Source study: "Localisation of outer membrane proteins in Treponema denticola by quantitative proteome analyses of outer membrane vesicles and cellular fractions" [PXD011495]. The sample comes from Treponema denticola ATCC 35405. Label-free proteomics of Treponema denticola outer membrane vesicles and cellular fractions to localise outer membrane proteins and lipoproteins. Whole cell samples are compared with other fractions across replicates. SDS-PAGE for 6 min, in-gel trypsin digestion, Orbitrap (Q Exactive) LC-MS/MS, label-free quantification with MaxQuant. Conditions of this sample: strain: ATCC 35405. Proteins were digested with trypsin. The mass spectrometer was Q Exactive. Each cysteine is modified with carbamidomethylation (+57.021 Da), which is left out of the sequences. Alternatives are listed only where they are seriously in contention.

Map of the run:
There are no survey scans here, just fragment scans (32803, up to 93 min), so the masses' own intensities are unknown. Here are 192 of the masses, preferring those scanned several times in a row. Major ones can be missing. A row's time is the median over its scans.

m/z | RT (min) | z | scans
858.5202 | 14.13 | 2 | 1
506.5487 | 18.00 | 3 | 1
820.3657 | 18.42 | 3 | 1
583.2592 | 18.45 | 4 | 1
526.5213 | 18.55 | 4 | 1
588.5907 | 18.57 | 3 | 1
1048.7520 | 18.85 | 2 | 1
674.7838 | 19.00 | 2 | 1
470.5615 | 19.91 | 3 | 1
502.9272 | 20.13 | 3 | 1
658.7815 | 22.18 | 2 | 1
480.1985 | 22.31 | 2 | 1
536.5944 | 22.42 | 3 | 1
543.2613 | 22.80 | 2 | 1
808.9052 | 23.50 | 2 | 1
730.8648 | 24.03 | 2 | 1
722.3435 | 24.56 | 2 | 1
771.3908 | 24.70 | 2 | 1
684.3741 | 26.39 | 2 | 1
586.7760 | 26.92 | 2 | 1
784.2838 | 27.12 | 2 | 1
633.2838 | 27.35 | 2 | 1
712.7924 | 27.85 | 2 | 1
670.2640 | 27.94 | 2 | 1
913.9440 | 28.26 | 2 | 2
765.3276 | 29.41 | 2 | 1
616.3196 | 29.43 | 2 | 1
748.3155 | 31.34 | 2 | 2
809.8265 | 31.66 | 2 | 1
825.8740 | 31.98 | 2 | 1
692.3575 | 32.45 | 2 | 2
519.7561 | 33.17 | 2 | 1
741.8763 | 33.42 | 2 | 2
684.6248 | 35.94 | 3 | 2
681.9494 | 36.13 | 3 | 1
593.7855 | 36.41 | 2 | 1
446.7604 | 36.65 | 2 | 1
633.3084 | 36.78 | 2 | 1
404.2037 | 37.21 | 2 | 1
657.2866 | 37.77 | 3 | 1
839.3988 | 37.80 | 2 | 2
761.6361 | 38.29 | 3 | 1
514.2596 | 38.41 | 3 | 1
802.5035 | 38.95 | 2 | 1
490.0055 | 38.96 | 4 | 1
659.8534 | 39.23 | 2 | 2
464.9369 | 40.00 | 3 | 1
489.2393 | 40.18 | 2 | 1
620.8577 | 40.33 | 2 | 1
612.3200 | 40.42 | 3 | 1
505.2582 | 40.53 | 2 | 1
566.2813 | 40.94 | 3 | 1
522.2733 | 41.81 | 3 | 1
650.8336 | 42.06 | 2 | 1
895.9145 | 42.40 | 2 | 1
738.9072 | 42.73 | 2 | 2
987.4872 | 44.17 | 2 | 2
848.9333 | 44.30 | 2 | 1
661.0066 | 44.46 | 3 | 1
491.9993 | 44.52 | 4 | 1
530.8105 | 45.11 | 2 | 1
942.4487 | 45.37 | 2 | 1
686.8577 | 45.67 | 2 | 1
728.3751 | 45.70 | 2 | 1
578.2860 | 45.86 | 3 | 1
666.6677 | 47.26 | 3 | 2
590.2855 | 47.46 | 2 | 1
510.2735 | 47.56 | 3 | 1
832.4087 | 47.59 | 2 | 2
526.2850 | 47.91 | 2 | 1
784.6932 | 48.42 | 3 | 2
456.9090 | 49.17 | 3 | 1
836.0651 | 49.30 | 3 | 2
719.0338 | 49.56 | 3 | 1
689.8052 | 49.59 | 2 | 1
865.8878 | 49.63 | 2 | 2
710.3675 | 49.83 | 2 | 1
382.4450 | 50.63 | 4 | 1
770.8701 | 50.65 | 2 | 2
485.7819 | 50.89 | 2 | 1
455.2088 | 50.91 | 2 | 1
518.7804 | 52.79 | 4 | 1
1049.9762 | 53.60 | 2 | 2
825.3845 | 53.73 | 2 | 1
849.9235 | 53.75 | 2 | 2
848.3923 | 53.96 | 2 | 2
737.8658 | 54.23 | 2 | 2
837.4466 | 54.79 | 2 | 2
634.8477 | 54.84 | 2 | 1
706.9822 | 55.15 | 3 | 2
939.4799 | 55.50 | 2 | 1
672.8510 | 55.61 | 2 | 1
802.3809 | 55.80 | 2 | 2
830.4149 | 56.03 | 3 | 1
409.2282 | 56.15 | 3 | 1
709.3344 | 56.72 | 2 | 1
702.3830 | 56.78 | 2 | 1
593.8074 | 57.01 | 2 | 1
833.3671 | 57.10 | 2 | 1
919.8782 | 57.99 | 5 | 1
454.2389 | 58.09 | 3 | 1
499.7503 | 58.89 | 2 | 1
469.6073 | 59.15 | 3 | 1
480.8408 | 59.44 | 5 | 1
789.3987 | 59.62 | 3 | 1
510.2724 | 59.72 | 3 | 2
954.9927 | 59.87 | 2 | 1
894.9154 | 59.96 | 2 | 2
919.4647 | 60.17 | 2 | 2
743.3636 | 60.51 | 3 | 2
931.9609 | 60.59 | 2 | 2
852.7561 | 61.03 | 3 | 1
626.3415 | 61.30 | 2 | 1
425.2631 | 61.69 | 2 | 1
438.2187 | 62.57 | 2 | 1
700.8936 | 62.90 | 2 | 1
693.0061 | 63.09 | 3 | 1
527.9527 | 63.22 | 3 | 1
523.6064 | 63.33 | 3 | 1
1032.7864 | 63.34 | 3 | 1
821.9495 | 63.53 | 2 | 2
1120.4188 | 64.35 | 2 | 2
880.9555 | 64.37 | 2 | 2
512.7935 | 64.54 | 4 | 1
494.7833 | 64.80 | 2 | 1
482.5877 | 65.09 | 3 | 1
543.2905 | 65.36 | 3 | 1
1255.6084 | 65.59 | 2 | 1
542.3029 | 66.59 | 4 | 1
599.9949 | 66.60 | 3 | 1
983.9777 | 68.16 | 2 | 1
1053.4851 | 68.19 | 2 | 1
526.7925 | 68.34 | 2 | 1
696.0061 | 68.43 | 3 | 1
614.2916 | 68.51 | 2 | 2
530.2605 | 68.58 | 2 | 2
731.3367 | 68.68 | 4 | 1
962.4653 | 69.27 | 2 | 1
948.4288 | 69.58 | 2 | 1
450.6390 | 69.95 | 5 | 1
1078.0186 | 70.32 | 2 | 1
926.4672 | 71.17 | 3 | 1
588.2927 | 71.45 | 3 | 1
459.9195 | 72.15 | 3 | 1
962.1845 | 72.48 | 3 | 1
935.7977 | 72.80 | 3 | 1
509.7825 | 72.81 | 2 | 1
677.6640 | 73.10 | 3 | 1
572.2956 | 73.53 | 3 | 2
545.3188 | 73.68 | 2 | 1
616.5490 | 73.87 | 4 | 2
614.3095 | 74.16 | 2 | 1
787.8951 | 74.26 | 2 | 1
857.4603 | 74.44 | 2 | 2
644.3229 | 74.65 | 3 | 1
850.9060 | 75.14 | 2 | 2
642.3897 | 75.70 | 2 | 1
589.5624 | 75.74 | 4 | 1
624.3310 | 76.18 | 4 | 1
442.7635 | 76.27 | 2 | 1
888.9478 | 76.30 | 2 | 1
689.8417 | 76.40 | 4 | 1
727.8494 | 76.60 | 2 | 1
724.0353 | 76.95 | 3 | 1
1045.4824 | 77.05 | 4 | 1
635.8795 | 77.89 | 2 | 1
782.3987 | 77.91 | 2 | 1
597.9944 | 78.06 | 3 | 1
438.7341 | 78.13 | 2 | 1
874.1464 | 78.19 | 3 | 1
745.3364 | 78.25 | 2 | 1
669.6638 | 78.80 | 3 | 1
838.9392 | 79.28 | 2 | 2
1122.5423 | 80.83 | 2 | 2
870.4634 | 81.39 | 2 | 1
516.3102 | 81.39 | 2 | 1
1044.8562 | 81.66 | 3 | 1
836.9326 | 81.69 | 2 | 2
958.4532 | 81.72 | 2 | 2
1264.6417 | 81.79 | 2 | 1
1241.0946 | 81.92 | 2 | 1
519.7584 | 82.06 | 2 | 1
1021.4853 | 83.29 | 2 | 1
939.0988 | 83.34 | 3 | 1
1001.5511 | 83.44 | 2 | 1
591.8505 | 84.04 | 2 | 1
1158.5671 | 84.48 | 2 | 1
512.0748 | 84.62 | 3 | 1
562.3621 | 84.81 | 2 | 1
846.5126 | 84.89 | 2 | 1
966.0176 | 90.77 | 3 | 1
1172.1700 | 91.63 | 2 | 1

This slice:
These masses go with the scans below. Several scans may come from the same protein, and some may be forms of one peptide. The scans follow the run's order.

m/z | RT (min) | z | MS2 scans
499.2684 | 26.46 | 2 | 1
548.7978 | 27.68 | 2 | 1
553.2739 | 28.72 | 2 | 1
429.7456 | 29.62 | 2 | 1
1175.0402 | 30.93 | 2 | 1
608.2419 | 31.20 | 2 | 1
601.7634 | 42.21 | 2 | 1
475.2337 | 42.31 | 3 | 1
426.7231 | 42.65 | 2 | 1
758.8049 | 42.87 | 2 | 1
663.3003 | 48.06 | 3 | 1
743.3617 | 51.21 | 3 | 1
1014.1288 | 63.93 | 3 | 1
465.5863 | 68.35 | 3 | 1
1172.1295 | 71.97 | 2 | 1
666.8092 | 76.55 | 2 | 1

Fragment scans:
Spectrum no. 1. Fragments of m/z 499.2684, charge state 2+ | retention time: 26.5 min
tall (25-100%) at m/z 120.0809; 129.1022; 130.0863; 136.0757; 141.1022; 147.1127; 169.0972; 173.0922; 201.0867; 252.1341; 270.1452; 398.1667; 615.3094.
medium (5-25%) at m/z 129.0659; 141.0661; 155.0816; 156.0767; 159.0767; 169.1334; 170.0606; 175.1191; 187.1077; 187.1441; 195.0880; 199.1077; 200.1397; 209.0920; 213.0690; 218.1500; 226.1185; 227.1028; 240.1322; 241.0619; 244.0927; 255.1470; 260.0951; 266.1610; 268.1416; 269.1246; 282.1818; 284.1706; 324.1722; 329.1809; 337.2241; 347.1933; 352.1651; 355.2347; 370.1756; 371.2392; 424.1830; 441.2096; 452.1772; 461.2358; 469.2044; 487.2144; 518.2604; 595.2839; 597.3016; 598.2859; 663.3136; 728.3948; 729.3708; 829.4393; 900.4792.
Proposed sequence: PATLPGNEAK
Confidence in the match: secure, 99%
Source protein: Lipoprotein, putative (TDE_0833, Q73PG6)
Peak annotations: y1-18 = 129.1022, y1-17 = 130.0863, a2 = 141.1022, y1 = 147.1127, PG internal = 155.0816, b2 = 169.0972, AT internal = 173.0922, y2-18 = 200.1397, EA internal = 201.0867, y2 = 218.1500, NE internal = 244.0927, b3-18 = 252.1341, PGN internal = 269.1246, b3 = 270.1452, y3-18 = 329.1809, y3 = 347.1933, PGNE internal = 398.1667, y4 = 461.2358, PGNEA internal = 469.2044, y5 = 518.2604, y6-18 = 597.3016, y6-17 = 598.2859, y6 = 615.3094, y7 = 728.3948, y8 = 829.4393, y9 = 900.4792

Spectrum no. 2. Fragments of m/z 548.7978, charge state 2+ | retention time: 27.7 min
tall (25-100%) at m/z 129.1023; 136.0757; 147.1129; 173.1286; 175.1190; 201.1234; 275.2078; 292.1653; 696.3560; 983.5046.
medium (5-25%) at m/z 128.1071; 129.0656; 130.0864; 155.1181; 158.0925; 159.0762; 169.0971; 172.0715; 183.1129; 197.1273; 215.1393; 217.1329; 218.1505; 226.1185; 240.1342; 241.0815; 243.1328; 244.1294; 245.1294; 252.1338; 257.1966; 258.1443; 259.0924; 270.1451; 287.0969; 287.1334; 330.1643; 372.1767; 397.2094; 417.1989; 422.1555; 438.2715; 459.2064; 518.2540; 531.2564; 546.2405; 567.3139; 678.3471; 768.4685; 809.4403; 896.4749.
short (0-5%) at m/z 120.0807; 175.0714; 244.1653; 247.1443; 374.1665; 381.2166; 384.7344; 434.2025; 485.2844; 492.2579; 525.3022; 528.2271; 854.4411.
Proposed sequence: ISSIEEYKK
Confidence in the match: secure, 99%
Source protein: Galactoside ABC transporter, permease protein, putative (TDE_2215, Q73KK3)
Peak annotations: y1-18 = 129.1023, y1-17 = 130.0864, imm(Y) = 136.0757, y1 = 147.1129, a2 = 173.1286, SS internal = 175.0714, b2-18 = 183.1129, b2 = 201.1234, IE-28 internal = 215.1393, EE-18 internal = 241.0815, IE internal = 243.1328, y2-18 = 257.1966, EE internal = 259.0924, b3-18 = 270.1451, y2 = 275.2078, YK internal = 292.1653, SIE internal = 330.1643, IEE internal = 372.1767, SSIE internal = 417.1989, EEY internal = 422.1555, y3 = 438.2715, SIEE internal = 459.2064, y8^2+ = 492.2579, y4 = 567.3139, y5-18 = 678.3471, y5 = 696.3560, y6 = 809.4403, y7 = 896.4749, y8 = 983.5046

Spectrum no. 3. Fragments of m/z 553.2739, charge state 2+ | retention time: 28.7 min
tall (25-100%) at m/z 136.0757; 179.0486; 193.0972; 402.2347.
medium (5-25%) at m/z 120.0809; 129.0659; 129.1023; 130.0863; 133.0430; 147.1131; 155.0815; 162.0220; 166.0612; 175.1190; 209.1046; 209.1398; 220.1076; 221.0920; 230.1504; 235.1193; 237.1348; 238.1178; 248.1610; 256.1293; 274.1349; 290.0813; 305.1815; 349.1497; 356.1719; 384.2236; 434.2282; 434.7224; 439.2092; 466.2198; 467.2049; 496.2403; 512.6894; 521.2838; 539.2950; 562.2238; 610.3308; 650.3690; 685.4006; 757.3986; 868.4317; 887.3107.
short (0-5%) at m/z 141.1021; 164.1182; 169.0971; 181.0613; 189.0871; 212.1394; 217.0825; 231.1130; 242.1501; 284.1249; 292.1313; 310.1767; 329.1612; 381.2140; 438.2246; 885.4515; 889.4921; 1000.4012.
Proposed sequence: GYQFAHPGTK
Confidence in the match: secure, 99%
Source protein: Lipoprotein, putative (TDE_0833, Q73PG6)
Peak annotations: imm(F) = 120.0809, y1-18 = 129.1023, y1-17 = 130.0863, imm(Y) = 136.0757, y1 = 147.1131, PG internal = 155.0815, a2 = 193.0972, AH internal = 209.1046, b2 = 221.0920, y2-18 = 230.1504, HP internal = 235.1193, PGT-18 internal = 238.1178, y2 = 248.1610, PGT internal = 256.1293, YQ internal = 292.1313, y3 = 305.1815, b3 = 349.1497, FAH internal = 356.1719, y4-18 = 384.2236, y4 = 402.2347, y8-18^2+ = 434.2282, y8-17^2+ = 434.7224, y5-18 = 521.2838, y5 = 539.2950, y6 = 610.3308, y7 = 757.3986, y8-17 = 868.4317, y8 = 885.4515

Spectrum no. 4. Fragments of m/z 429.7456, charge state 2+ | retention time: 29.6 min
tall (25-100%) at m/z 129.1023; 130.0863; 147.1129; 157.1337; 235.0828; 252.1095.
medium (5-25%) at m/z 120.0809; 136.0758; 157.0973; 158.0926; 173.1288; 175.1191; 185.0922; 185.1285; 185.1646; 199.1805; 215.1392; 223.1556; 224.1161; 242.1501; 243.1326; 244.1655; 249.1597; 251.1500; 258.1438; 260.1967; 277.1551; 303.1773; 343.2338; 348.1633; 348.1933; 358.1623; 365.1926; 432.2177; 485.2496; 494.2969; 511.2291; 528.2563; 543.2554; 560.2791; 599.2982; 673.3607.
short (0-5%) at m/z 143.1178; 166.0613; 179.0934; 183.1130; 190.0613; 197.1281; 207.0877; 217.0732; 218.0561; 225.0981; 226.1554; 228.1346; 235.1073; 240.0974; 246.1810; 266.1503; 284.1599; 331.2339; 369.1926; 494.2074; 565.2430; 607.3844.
Proposed sequence: NHIYALK
Confidence in the match: secure, 99%
Source protein: Galactoside ABC transporter, permease protein, putative (TDE_2215, Q73KK3)
Peak annotations: y1-18 = 129.1023, y1-17 = 130.0863, imm(Y) = 136.0758, y1 = 147.1129, a2 = 224.1161, b2-17 = 235.0828, b2 = 252.1095, y2 = 260.1967, y3 = 331.2339, b3-17 = 348.1633, IYA internal = 348.1933, b3 = 365.1926, HIYA internal = 485.2496, y4 = 494.2969, b4-17 = 511.2291, b4 = 528.2563, b5 = 599.2982, y5 = 607.3844

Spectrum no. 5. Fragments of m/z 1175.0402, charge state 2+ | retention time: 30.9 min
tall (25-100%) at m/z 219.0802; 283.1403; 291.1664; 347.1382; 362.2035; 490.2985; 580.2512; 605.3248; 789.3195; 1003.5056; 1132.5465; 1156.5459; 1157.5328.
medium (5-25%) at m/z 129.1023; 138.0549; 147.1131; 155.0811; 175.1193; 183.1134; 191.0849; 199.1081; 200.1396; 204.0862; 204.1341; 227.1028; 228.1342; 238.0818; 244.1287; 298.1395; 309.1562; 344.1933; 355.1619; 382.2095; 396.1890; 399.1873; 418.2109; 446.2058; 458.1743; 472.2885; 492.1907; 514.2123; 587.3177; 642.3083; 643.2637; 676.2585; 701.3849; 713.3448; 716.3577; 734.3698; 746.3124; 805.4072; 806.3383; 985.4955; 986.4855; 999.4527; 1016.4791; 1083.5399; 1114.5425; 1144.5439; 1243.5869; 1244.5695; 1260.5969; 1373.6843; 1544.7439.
Proposed sequence: no peptide assigned

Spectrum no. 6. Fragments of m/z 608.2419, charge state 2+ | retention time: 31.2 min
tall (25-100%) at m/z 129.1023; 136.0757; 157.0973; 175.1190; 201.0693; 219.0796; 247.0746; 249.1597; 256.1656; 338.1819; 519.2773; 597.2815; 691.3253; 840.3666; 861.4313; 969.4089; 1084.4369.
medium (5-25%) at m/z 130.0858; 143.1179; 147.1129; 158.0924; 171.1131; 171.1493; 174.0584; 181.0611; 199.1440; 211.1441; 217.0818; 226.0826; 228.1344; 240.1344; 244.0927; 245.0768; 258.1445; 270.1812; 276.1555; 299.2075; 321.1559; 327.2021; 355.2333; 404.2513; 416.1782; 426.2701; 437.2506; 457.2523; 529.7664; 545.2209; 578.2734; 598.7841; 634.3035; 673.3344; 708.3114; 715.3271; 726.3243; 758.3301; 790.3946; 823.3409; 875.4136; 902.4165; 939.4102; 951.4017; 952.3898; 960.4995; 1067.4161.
Proposed sequence: MDENECVYR
Confidence in the match: secure, 99%
Source protein: Lipoprotein, putative (TDE_0833, Q73PG6)
Peak annotations: imm(Y) = 136.0757, y1-17 = 158.0924, y1 = 175.1190, a2 = 219.0796, b2 = 247.0746, y2-17 = 321.1559, y2 = 338.1819, y3 = 437.2506, y4 = 597.2815, y5-18 = 708.3114, y5 = 726.3243, y6-17 = 823.3409, y6 = 840.3666, y7-18 = 951.4017, y7-17 = 952.3898, y7 = 969.4089, y8-17 = 1067.4161, y8 = 1084.4369

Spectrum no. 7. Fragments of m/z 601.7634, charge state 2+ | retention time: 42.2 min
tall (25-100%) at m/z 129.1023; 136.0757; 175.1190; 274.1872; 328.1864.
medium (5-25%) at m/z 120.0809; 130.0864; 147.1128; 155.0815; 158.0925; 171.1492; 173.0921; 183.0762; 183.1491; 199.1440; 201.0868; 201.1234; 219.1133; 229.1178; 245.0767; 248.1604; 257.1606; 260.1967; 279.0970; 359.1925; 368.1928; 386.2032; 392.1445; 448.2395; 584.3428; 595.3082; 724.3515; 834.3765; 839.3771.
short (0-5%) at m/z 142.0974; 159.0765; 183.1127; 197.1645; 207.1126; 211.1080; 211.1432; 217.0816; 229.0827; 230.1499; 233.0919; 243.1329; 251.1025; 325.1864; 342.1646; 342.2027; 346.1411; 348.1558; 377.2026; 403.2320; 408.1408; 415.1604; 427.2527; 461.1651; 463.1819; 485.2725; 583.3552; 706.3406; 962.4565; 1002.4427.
Proposed sequence: EAYDEFAETK
Confidence in the match: secure, 99%
Source protein: Galactoside ABC transporter, permease protein, putative (TDE_2215, Q73KK3)
Peak annotations: imm(F) = 120.0809, y1-18 = 129.1023, y1-17 = 130.0864, imm(Y) = 136.0757, y1 = 147.1128, a2 = 173.0921, b2-18 = 183.0762, b2 = 201.0868, y2-18 = 230.1499, y2 = 248.1604, b3-18 = 346.1411, EFA internal = 348.1558, y3-18 = 359.1925, y3 = 377.2026, DEF internal = 392.1445, YDE internal = 408.1408, y4 = 448.2395, b4-18 = 461.1651, DEFA internal = 463.1819, y5 = 595.3082, y6-18 = 706.3406, y6 = 724.3515, y7 = 839.3771, y8 = 1002.4427

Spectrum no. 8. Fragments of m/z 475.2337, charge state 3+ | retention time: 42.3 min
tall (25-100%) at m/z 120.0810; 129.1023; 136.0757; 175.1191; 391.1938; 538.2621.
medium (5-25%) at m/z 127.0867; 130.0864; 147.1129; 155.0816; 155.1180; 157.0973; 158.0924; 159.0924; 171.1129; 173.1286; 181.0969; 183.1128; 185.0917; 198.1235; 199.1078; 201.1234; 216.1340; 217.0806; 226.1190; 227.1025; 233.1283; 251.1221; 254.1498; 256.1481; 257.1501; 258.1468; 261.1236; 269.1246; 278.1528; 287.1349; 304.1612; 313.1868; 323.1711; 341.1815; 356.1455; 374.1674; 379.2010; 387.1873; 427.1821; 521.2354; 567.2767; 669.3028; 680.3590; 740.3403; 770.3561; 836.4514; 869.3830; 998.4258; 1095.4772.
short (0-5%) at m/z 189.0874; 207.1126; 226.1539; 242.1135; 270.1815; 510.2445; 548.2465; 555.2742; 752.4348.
Proposed sequence: LSKPEEAMFSER
Confidence in the match: secure, 99%
Source protein: Lipoprotein, putative (TDE_2662, Q73JB3)
Peak annotations: imm(F) = 120.0810, y1-17 = 158.0924, a2 = 173.1286, y1 = 175.1191, b2-18 = 183.1128, SE-28 internal = 189.0874, SK-18 internal = 198.1235, PE-28 internal = 199.1078, b2 = 201.1234, SK internal = 216.1340, SE internal = 217.0806, KP internal = 226.1539, PE internal = 227.1025, y4-17^2+ = 261.1236, y2-17 = 287.1349, y2 = 304.1612, SKP internal = 313.1868, PEE internal = 356.1455, y3-17 = 374.1674, y3 = 391.1938, PEEA internal = 427.1821, y4-17 = 521.2354, y4 = 538.2621, y9^2+ = 548.2465, y5 = 669.3028, y6 = 740.3403, y7 = 869.3830, y8 = 998.4258, y9 = 1095.4772
Looks chimeric with: IGVLYQEK (2+, m/z 475.27): y1 = 147.1129, b2 = 171.1129, b3 = 270.1815, y4 = 567.2767, y5 = 680.3590, y7 = 836.4514

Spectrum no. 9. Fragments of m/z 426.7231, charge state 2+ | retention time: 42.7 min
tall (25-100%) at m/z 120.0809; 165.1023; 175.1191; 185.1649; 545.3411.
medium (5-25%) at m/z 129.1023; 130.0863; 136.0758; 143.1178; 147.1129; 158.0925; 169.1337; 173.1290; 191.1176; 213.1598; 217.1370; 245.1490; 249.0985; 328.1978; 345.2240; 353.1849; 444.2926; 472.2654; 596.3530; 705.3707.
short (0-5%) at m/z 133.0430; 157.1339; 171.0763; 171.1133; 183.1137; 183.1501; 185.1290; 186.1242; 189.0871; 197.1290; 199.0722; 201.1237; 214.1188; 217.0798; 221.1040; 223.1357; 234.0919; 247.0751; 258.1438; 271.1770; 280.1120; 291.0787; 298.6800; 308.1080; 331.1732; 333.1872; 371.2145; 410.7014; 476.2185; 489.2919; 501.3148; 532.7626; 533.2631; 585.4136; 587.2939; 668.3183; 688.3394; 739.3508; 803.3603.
Proposed sequence: FCTVGLR
Confidence in the match: secure, 99%
Source protein: Lipoprotein, putative (TDE_0833, Q73PG6)
Peak annotations: imm(F) = 120.0809, imm(C(cam)) = 133.0430, GL-28 internal = 143.1178, y1-17 = 158.0925, GL internal = 171.1133, TV-28 internal = 173.1290, y1 = 175.1191, TV-18 internal = 183.1137, TV internal = 201.1237, TVG internal = 258.1438, y2-17 = 271.1770, a2 = 280.1120, b2 = 308.1080, y3-17 = 328.1978, y3 = 345.2240, y6^2+ = 353.1849, y4 = 444.2926, y5 = 545.3411, y6-17 = 688.3394, y6 = 705.3707

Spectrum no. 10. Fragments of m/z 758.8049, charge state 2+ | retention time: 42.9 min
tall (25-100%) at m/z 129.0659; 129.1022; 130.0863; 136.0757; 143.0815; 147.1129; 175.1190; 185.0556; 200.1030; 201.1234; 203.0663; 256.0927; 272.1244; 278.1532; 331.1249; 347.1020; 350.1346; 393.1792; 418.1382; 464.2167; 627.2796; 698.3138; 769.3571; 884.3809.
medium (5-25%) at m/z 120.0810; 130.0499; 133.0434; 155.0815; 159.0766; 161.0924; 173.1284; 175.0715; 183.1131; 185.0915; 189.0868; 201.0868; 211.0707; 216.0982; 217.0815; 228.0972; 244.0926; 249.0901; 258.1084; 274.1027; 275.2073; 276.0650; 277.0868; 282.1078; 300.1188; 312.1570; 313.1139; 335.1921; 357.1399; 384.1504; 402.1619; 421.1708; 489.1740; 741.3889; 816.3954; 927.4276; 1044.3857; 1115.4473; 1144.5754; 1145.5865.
Proposed sequence: DSAGAACDAAYADMK
Confidence in the match: secure, 99%
Source protein: Lipoprotein, putative (TDE_0833, Q73PG6)
Peak annotations: AG internal = 129.0659, y1-18 = 129.1022, y1-17 = 130.0863, imm(C(cam)) = 133.0434, imm(Y) = 136.0757, AA internal = 143.0815, y1 = 147.1129, SA internal = 159.0766, a2 = 175.0715, b2-18 = 185.0556, AGA internal = 200.1030, b2 = 203.0663, SAG internal = 216.0982, b3-18 = 256.0927, DAA internal = 258.1084, b3 = 274.1027, CD internal = 276.0650, y2 = 278.1532, b4-18 = 313.1139, b4 = 331.1249, ACD internal = 347.1020, YAD internal = 350.1346, b5-18 = 384.1504, y3 = 393.1792, b5 = 402.1619, AACD internal = 418.1382, DAAY internal = 421.1708, y4 = 464.2167, y5 = 627.2796, y6 = 698.3138, y7 = 769.3571, y8 = 884.3809, y10 = 1115.4473

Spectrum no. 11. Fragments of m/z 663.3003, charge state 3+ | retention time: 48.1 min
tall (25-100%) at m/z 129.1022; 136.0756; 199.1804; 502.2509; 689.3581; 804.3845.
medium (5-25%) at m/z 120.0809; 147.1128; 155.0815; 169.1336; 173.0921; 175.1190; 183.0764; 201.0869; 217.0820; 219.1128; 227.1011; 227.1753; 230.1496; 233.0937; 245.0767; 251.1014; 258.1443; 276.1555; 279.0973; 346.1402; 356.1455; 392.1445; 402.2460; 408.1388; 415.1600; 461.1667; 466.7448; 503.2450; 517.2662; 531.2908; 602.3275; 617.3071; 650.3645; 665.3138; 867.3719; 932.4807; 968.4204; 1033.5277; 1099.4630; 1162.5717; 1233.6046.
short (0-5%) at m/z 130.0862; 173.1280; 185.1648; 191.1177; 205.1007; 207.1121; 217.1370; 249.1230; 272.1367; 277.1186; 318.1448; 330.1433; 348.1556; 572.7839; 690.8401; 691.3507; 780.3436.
Relative to scan 7, the neutral mass is about 785.37 Da heavier. Shared peaks include that scan's b2. Shifted by that mass: scan 7's y1 to 932.4807 (y8 here), y2 to 1033.5277 (y9 here), y3 to 1162.5717 (y10 here), y4 to 1233.6046 (y11 here).
Proposed sequence: EAYDEFAETKDSAELNR
Confidence in the match: secure, 99%
Source protein: Galactoside ABC transporter, permease protein, putative (TDE_2215, Q73KK3)
Peak annotations: imm(F) = 120.0809, imm(Y) = 136.0756, a2 = 173.0921, y1 = 175.1190, b2-18 = 183.0764, FA-28 internal = 191.1177, b2 = 201.0869, DE-28 internal = 217.0820, FA internal = 219.1128, TK internal = 230.1496, DE internal = 245.0767, EF-28 internal = 249.1230, YD-28 internal = 251.1014, y2-17 = 272.1367, EF internal = 277.1186, YD internal = 279.0973, EFA-18 internal = 330.1433, b3-18 = 346.1402, EFA internal = 348.1556, DEF internal = 392.1445, y3 = 402.2460, YDE internal = 408.1388, b4-18 = 461.1667, y8^2+ = 466.7448, y9^2+ = 517.2662, y4 = 531.2908, y10-18^2+ = 572.7839, y5 = 602.3275, y11^2+ = 617.3071, y6 = 689.3581, y12^2+ = 690.8401, y7 = 804.3845, y8 = 932.4807, y9 = 1033.5277, y10 = 1162.5717, y11 = 1233.6046

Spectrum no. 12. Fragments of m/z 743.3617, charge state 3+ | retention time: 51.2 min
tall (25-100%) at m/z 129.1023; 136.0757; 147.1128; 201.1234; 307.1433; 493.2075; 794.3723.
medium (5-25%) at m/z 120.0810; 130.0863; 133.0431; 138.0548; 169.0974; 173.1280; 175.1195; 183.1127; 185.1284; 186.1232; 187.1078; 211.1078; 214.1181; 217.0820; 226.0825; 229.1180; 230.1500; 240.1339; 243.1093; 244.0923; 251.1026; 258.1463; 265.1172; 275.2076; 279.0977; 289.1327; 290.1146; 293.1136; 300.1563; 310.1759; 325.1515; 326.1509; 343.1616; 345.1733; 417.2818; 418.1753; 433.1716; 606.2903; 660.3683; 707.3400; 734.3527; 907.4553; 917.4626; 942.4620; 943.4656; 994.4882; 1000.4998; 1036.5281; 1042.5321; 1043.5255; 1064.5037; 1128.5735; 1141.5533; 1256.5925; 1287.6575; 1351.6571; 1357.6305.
Proposed sequence: IDYENQISSIM[Oxidation]QENEAAKK via the M+1 peak
Confidence in the match: probable, 85%
Source protein: Galactoside ABC transporter, permease protein, putative (TDE_2215, Q73KK3)
Peak annotations: y1-18 = 129.1023, y1-17 = 130.0863, imm(Y) = 136.0757, y1 = 147.1128, a2 = 201.1234, b2-18 = 211.1078, b2 = 229.1180, y2 = 275.2076, y4 = 417.2818, y6 = 660.3683, y8 = 917.4626, y9-64 = 1000.4998, y9 = 1064.5037, y12-64 = 1287.6575, y12 = 1351.6571

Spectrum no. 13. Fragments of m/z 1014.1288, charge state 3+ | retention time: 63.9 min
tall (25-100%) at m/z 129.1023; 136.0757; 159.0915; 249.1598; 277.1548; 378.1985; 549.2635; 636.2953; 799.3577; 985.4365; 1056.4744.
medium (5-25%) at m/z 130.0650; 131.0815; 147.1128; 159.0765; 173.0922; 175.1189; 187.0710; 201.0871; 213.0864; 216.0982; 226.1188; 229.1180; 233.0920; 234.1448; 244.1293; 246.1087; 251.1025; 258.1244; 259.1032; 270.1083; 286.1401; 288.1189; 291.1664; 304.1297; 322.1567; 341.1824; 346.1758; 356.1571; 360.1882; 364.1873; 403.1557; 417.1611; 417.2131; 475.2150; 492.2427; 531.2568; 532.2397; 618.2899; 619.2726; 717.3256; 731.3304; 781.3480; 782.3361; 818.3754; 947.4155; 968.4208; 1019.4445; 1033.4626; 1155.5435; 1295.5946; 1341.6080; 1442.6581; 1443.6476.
Proposed sequence: LYSASGATDKWDTAETGEVAWYSGNSGSK via the M+2 peak
Confidence in the match: secure, 99%
Source protein: Lipoprotein, putative (TDE_0833, Q73PG6)
Peak annotations: y1-18 = 129.1023, SA-28 internal = 131.0815, imm(Y) = 136.0757, y1 = 147.1128, SA internal = 159.0765, imm(W) = 159.0915, AT internal = 173.0922, GE internal = 187.0710, AE internal = 201.0871, ASG internal = 216.0982, EV internal = 229.1180, YS-18 internal = 233.0920, y2 = 234.1448, DK internal = 244.1293, SAS internal = 246.1087, a2 = 249.1598, YS internal = 251.1025, AW internal = 258.1244, SGN internal = 259.1032, ATD-18 internal = 270.1083, b2 = 277.1548, GEV internal = 286.1401, ATD internal = 288.1189, y3 = 291.1664, b3-18 = 346.1758, y4-18 = 360.1882, b3 = 364.1873, y4 = 378.1985, DTAE internal = 417.1611, b4-18 = 417.2131, y5-17 = 475.2150, y5 = 492.2427, y6-18 = 531.2568, y6-17 = 532.2397, y6 = 549.2635, y7-18 = 618.2899, y7-17 = 619.2726, y7 = 636.2953, y8-18 = 781.3480, y8-17 = 782.3361, y8 = 799.3577, y9 = 985.4365, y10 = 1056.4744, y11 = 1155.5435, b12 = 1295.5946, y13 = 1341.6080, y14 = 1442.6581

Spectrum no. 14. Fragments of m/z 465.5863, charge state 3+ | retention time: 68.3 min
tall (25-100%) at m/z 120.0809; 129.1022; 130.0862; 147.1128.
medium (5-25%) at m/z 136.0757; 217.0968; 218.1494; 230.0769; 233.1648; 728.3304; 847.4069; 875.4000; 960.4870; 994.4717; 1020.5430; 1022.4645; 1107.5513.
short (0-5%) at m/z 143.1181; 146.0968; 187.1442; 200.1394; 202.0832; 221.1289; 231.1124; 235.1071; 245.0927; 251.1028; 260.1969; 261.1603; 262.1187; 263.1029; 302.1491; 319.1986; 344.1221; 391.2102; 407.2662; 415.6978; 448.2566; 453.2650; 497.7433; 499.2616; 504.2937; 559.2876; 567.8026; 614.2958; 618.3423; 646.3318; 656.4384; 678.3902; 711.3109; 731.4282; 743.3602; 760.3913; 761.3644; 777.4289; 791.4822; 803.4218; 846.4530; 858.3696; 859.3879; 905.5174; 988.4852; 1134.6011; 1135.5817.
Proposed sequence: LFNDNIRDFIK
Confidence in the match: secure, 99%
Source protein: Galactoside ABC transporter, permease protein, putative (TDE_2215, Q73KK3)
Peak annotations: imm(F) = 120.0809, y1-18 = 129.1022, y1-17 = 130.0862, y1 = 147.1128, ND-28 internal = 202.0832, ND internal = 230.0769, a2 = 233.1648, DF-28 internal = 235.1071, y2 = 260.1969, b2 = 261.1603, FN internal = 262.1187, DF internal = 263.1029, NDN internal = 344.1221, y3 = 407.2662, y7^2+ = 453.2650, DNIR internal = 499.2616, y9-17^2+ = 559.2876, y9^2+ = 567.8026, y5 = 678.3902, y6 = 791.4822, y7 = 905.5174, a8 = 960.4870, b8 = 988.4852, y8 = 1020.5430, y9 = 1134.6011

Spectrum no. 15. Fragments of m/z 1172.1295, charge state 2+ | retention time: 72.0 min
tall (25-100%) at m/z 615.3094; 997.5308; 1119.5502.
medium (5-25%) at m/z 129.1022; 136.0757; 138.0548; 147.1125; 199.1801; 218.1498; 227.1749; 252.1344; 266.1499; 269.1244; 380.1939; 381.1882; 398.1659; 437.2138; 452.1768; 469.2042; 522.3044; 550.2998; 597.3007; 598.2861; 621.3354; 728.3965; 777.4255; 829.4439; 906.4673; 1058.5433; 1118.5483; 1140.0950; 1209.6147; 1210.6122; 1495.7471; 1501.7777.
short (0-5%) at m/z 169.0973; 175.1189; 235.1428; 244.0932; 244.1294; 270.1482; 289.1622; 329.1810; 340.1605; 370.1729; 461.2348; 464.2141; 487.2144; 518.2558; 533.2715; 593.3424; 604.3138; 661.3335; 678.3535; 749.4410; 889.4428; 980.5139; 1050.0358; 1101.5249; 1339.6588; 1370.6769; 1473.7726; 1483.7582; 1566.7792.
Proposed sequence: IIPPANGIAGVEPDPATLPGNEAK via the M+2 peak
Confidence in the match: favoured, 75%
Next best: IIPPAN[Deamidated]GIAGVEPDPATLPGNEAK via the M+1 peak [outside chance, 15%]
Source protein: Lipoprotein, putative (TDE_0833, Q73PG6)
Peak annotations for the leading candidate: y1-18 = 129.1022, y1 = 147.1125, a2 = 199.1801, y2 = 218.1498, b2 = 227.1749, PPA internal = 266.1499, PGN internal = 269.1244, y3-18 = 329.1810, PANG internal = 340.1605, PPAN internal = 380.1939, PGNE internal = 398.1659, PPANG internal = 437.2138, y4 = 461.2348, PGNEA internal = 469.2042, y5 = 518.2558, PPANGI internal = 550.2998, y6-18 = 597.3007, y6-17 = 598.2861, y6 = 615.3094, y7 = 728.3965, y8 = 829.4439, y10-17 = 980.5139, y10 = 997.5308, y12 = 1209.6147, y12 isotope = 1210.6122

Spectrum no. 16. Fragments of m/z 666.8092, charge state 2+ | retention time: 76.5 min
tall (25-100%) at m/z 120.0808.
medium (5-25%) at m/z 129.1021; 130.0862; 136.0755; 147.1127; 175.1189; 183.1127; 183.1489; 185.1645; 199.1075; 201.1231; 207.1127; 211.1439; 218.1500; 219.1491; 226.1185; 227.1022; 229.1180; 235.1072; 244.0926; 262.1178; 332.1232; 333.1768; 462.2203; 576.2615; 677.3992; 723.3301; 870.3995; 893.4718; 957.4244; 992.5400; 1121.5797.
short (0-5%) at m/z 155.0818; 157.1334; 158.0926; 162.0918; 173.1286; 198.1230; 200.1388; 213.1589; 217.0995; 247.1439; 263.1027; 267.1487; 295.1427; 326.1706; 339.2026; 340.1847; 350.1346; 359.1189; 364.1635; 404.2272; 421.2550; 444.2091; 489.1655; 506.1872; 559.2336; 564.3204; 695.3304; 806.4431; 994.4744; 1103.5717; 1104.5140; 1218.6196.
Proposed sequence: IDFSFFNEDAK
Confidence in the match: secure, 99%
Source protein: Galactoside ABC transporter, permease protein, putative (TDE_2215, Q73KK3)
Peak annotations: imm(F) = 120.0808, y1-18 = 129.1021, y1-17 = 130.0862, y1 = 147.1127, y2-18 = 200.1388, a2 = 201.1231, FS-28 internal = 207.1127, y2 = 218.1500, b2 = 229.1180, FS internal = 235.1072, NE internal = 244.0926, FN internal = 262.1178, DF internal = 263.1027, FF-28 internal = 267.1487, FF internal = 295.1427, DFS-18 internal = 332.1232, y3 = 333.1768, DFS internal = 350.1346, NED internal = 359.1189, y4-18 = 444.2091, y4 = 462.2203, FNED internal = 506.1872, y5-17 = 559.2336, y5 = 576.2615, y6 = 723.3301, y7 = 870.3995, y8 = 957.4244

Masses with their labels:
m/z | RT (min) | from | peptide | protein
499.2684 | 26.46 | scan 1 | PATLPGNEAK | Lipoprotein, putative (Q73PG6)
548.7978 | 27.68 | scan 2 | ISSIEEYKK | Galactoside ABC transporter, permease protein, putative (Q73KK3)
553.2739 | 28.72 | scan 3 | GYQFAHPGTK | Lipoprotein, putative (Q73PG6)
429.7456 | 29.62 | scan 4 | NHIYALK | Galactoside ABC transporter, permease protein, putative (Q73KK3)
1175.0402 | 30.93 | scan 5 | unlabelled | -
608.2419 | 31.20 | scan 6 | MDENECVYR | Lipoprotein, putative (Q73PG6)
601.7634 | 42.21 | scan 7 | EAYDEFAETK | Galactoside ABC transporter, permease protein, putative (Q73KK3)
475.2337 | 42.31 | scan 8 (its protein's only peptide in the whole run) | LSKPEEAMFSER | Lipoprotein, putative (Q73JB3) (rests on one peptide)
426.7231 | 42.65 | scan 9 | FCTVGLR | Lipoprotein, putative (Q73PG6)
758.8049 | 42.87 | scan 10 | DSAGAACDAAYADMK | Lipoprotein, putative (Q73PG6)
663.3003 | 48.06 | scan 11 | EAYDEFAETKDSAELNR | Galactoside ABC transporter, permease protein, putative (Q73KK3)
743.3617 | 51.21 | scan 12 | IDYENQISSIM[Oxidation]QENEAAKK via the M+1 peak | Galactoside ABC transporter, permease protein, putative (Q73KK3)
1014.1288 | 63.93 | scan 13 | LYSASGATDKWDTAETGEVAWYSGNSGSK via the M+2 peak | Lipoprotein, putative (Q73PG6)
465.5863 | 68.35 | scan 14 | LFNDNIRDFIK | Galactoside ABC transporter, permease protein, putative (Q73KK3)
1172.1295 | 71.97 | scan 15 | IIPPANGIAGVEPDPATLPGNEAK via the M+2 peak (uncertain) | Lipoprotein, putative (Q73PG6)
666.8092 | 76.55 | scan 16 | IDFSFFNEDAK | Galactoside ABC transporter, permease protein, putative (Q73KK3)

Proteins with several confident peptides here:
- Scans 1, 3, 6, 9, 10, 13 and 15: 7 peptides of Lipoprotein, putative (TDE_0833, Q73PG6). These scans cover residues 50-73, 112-121, 154-162, 174-188, 225-253 and 315-321 of its 341 residues.
- Scans 2, 4, 7, 11, 12, 14 and 16: 7 peptides of Galactoside ABC transporter, permease protein, putative (TDE_2215, Q73KK3). These scans cover residues 9-19, 43-49, 60-68, 98-108 and 119-154 of its 564 residues.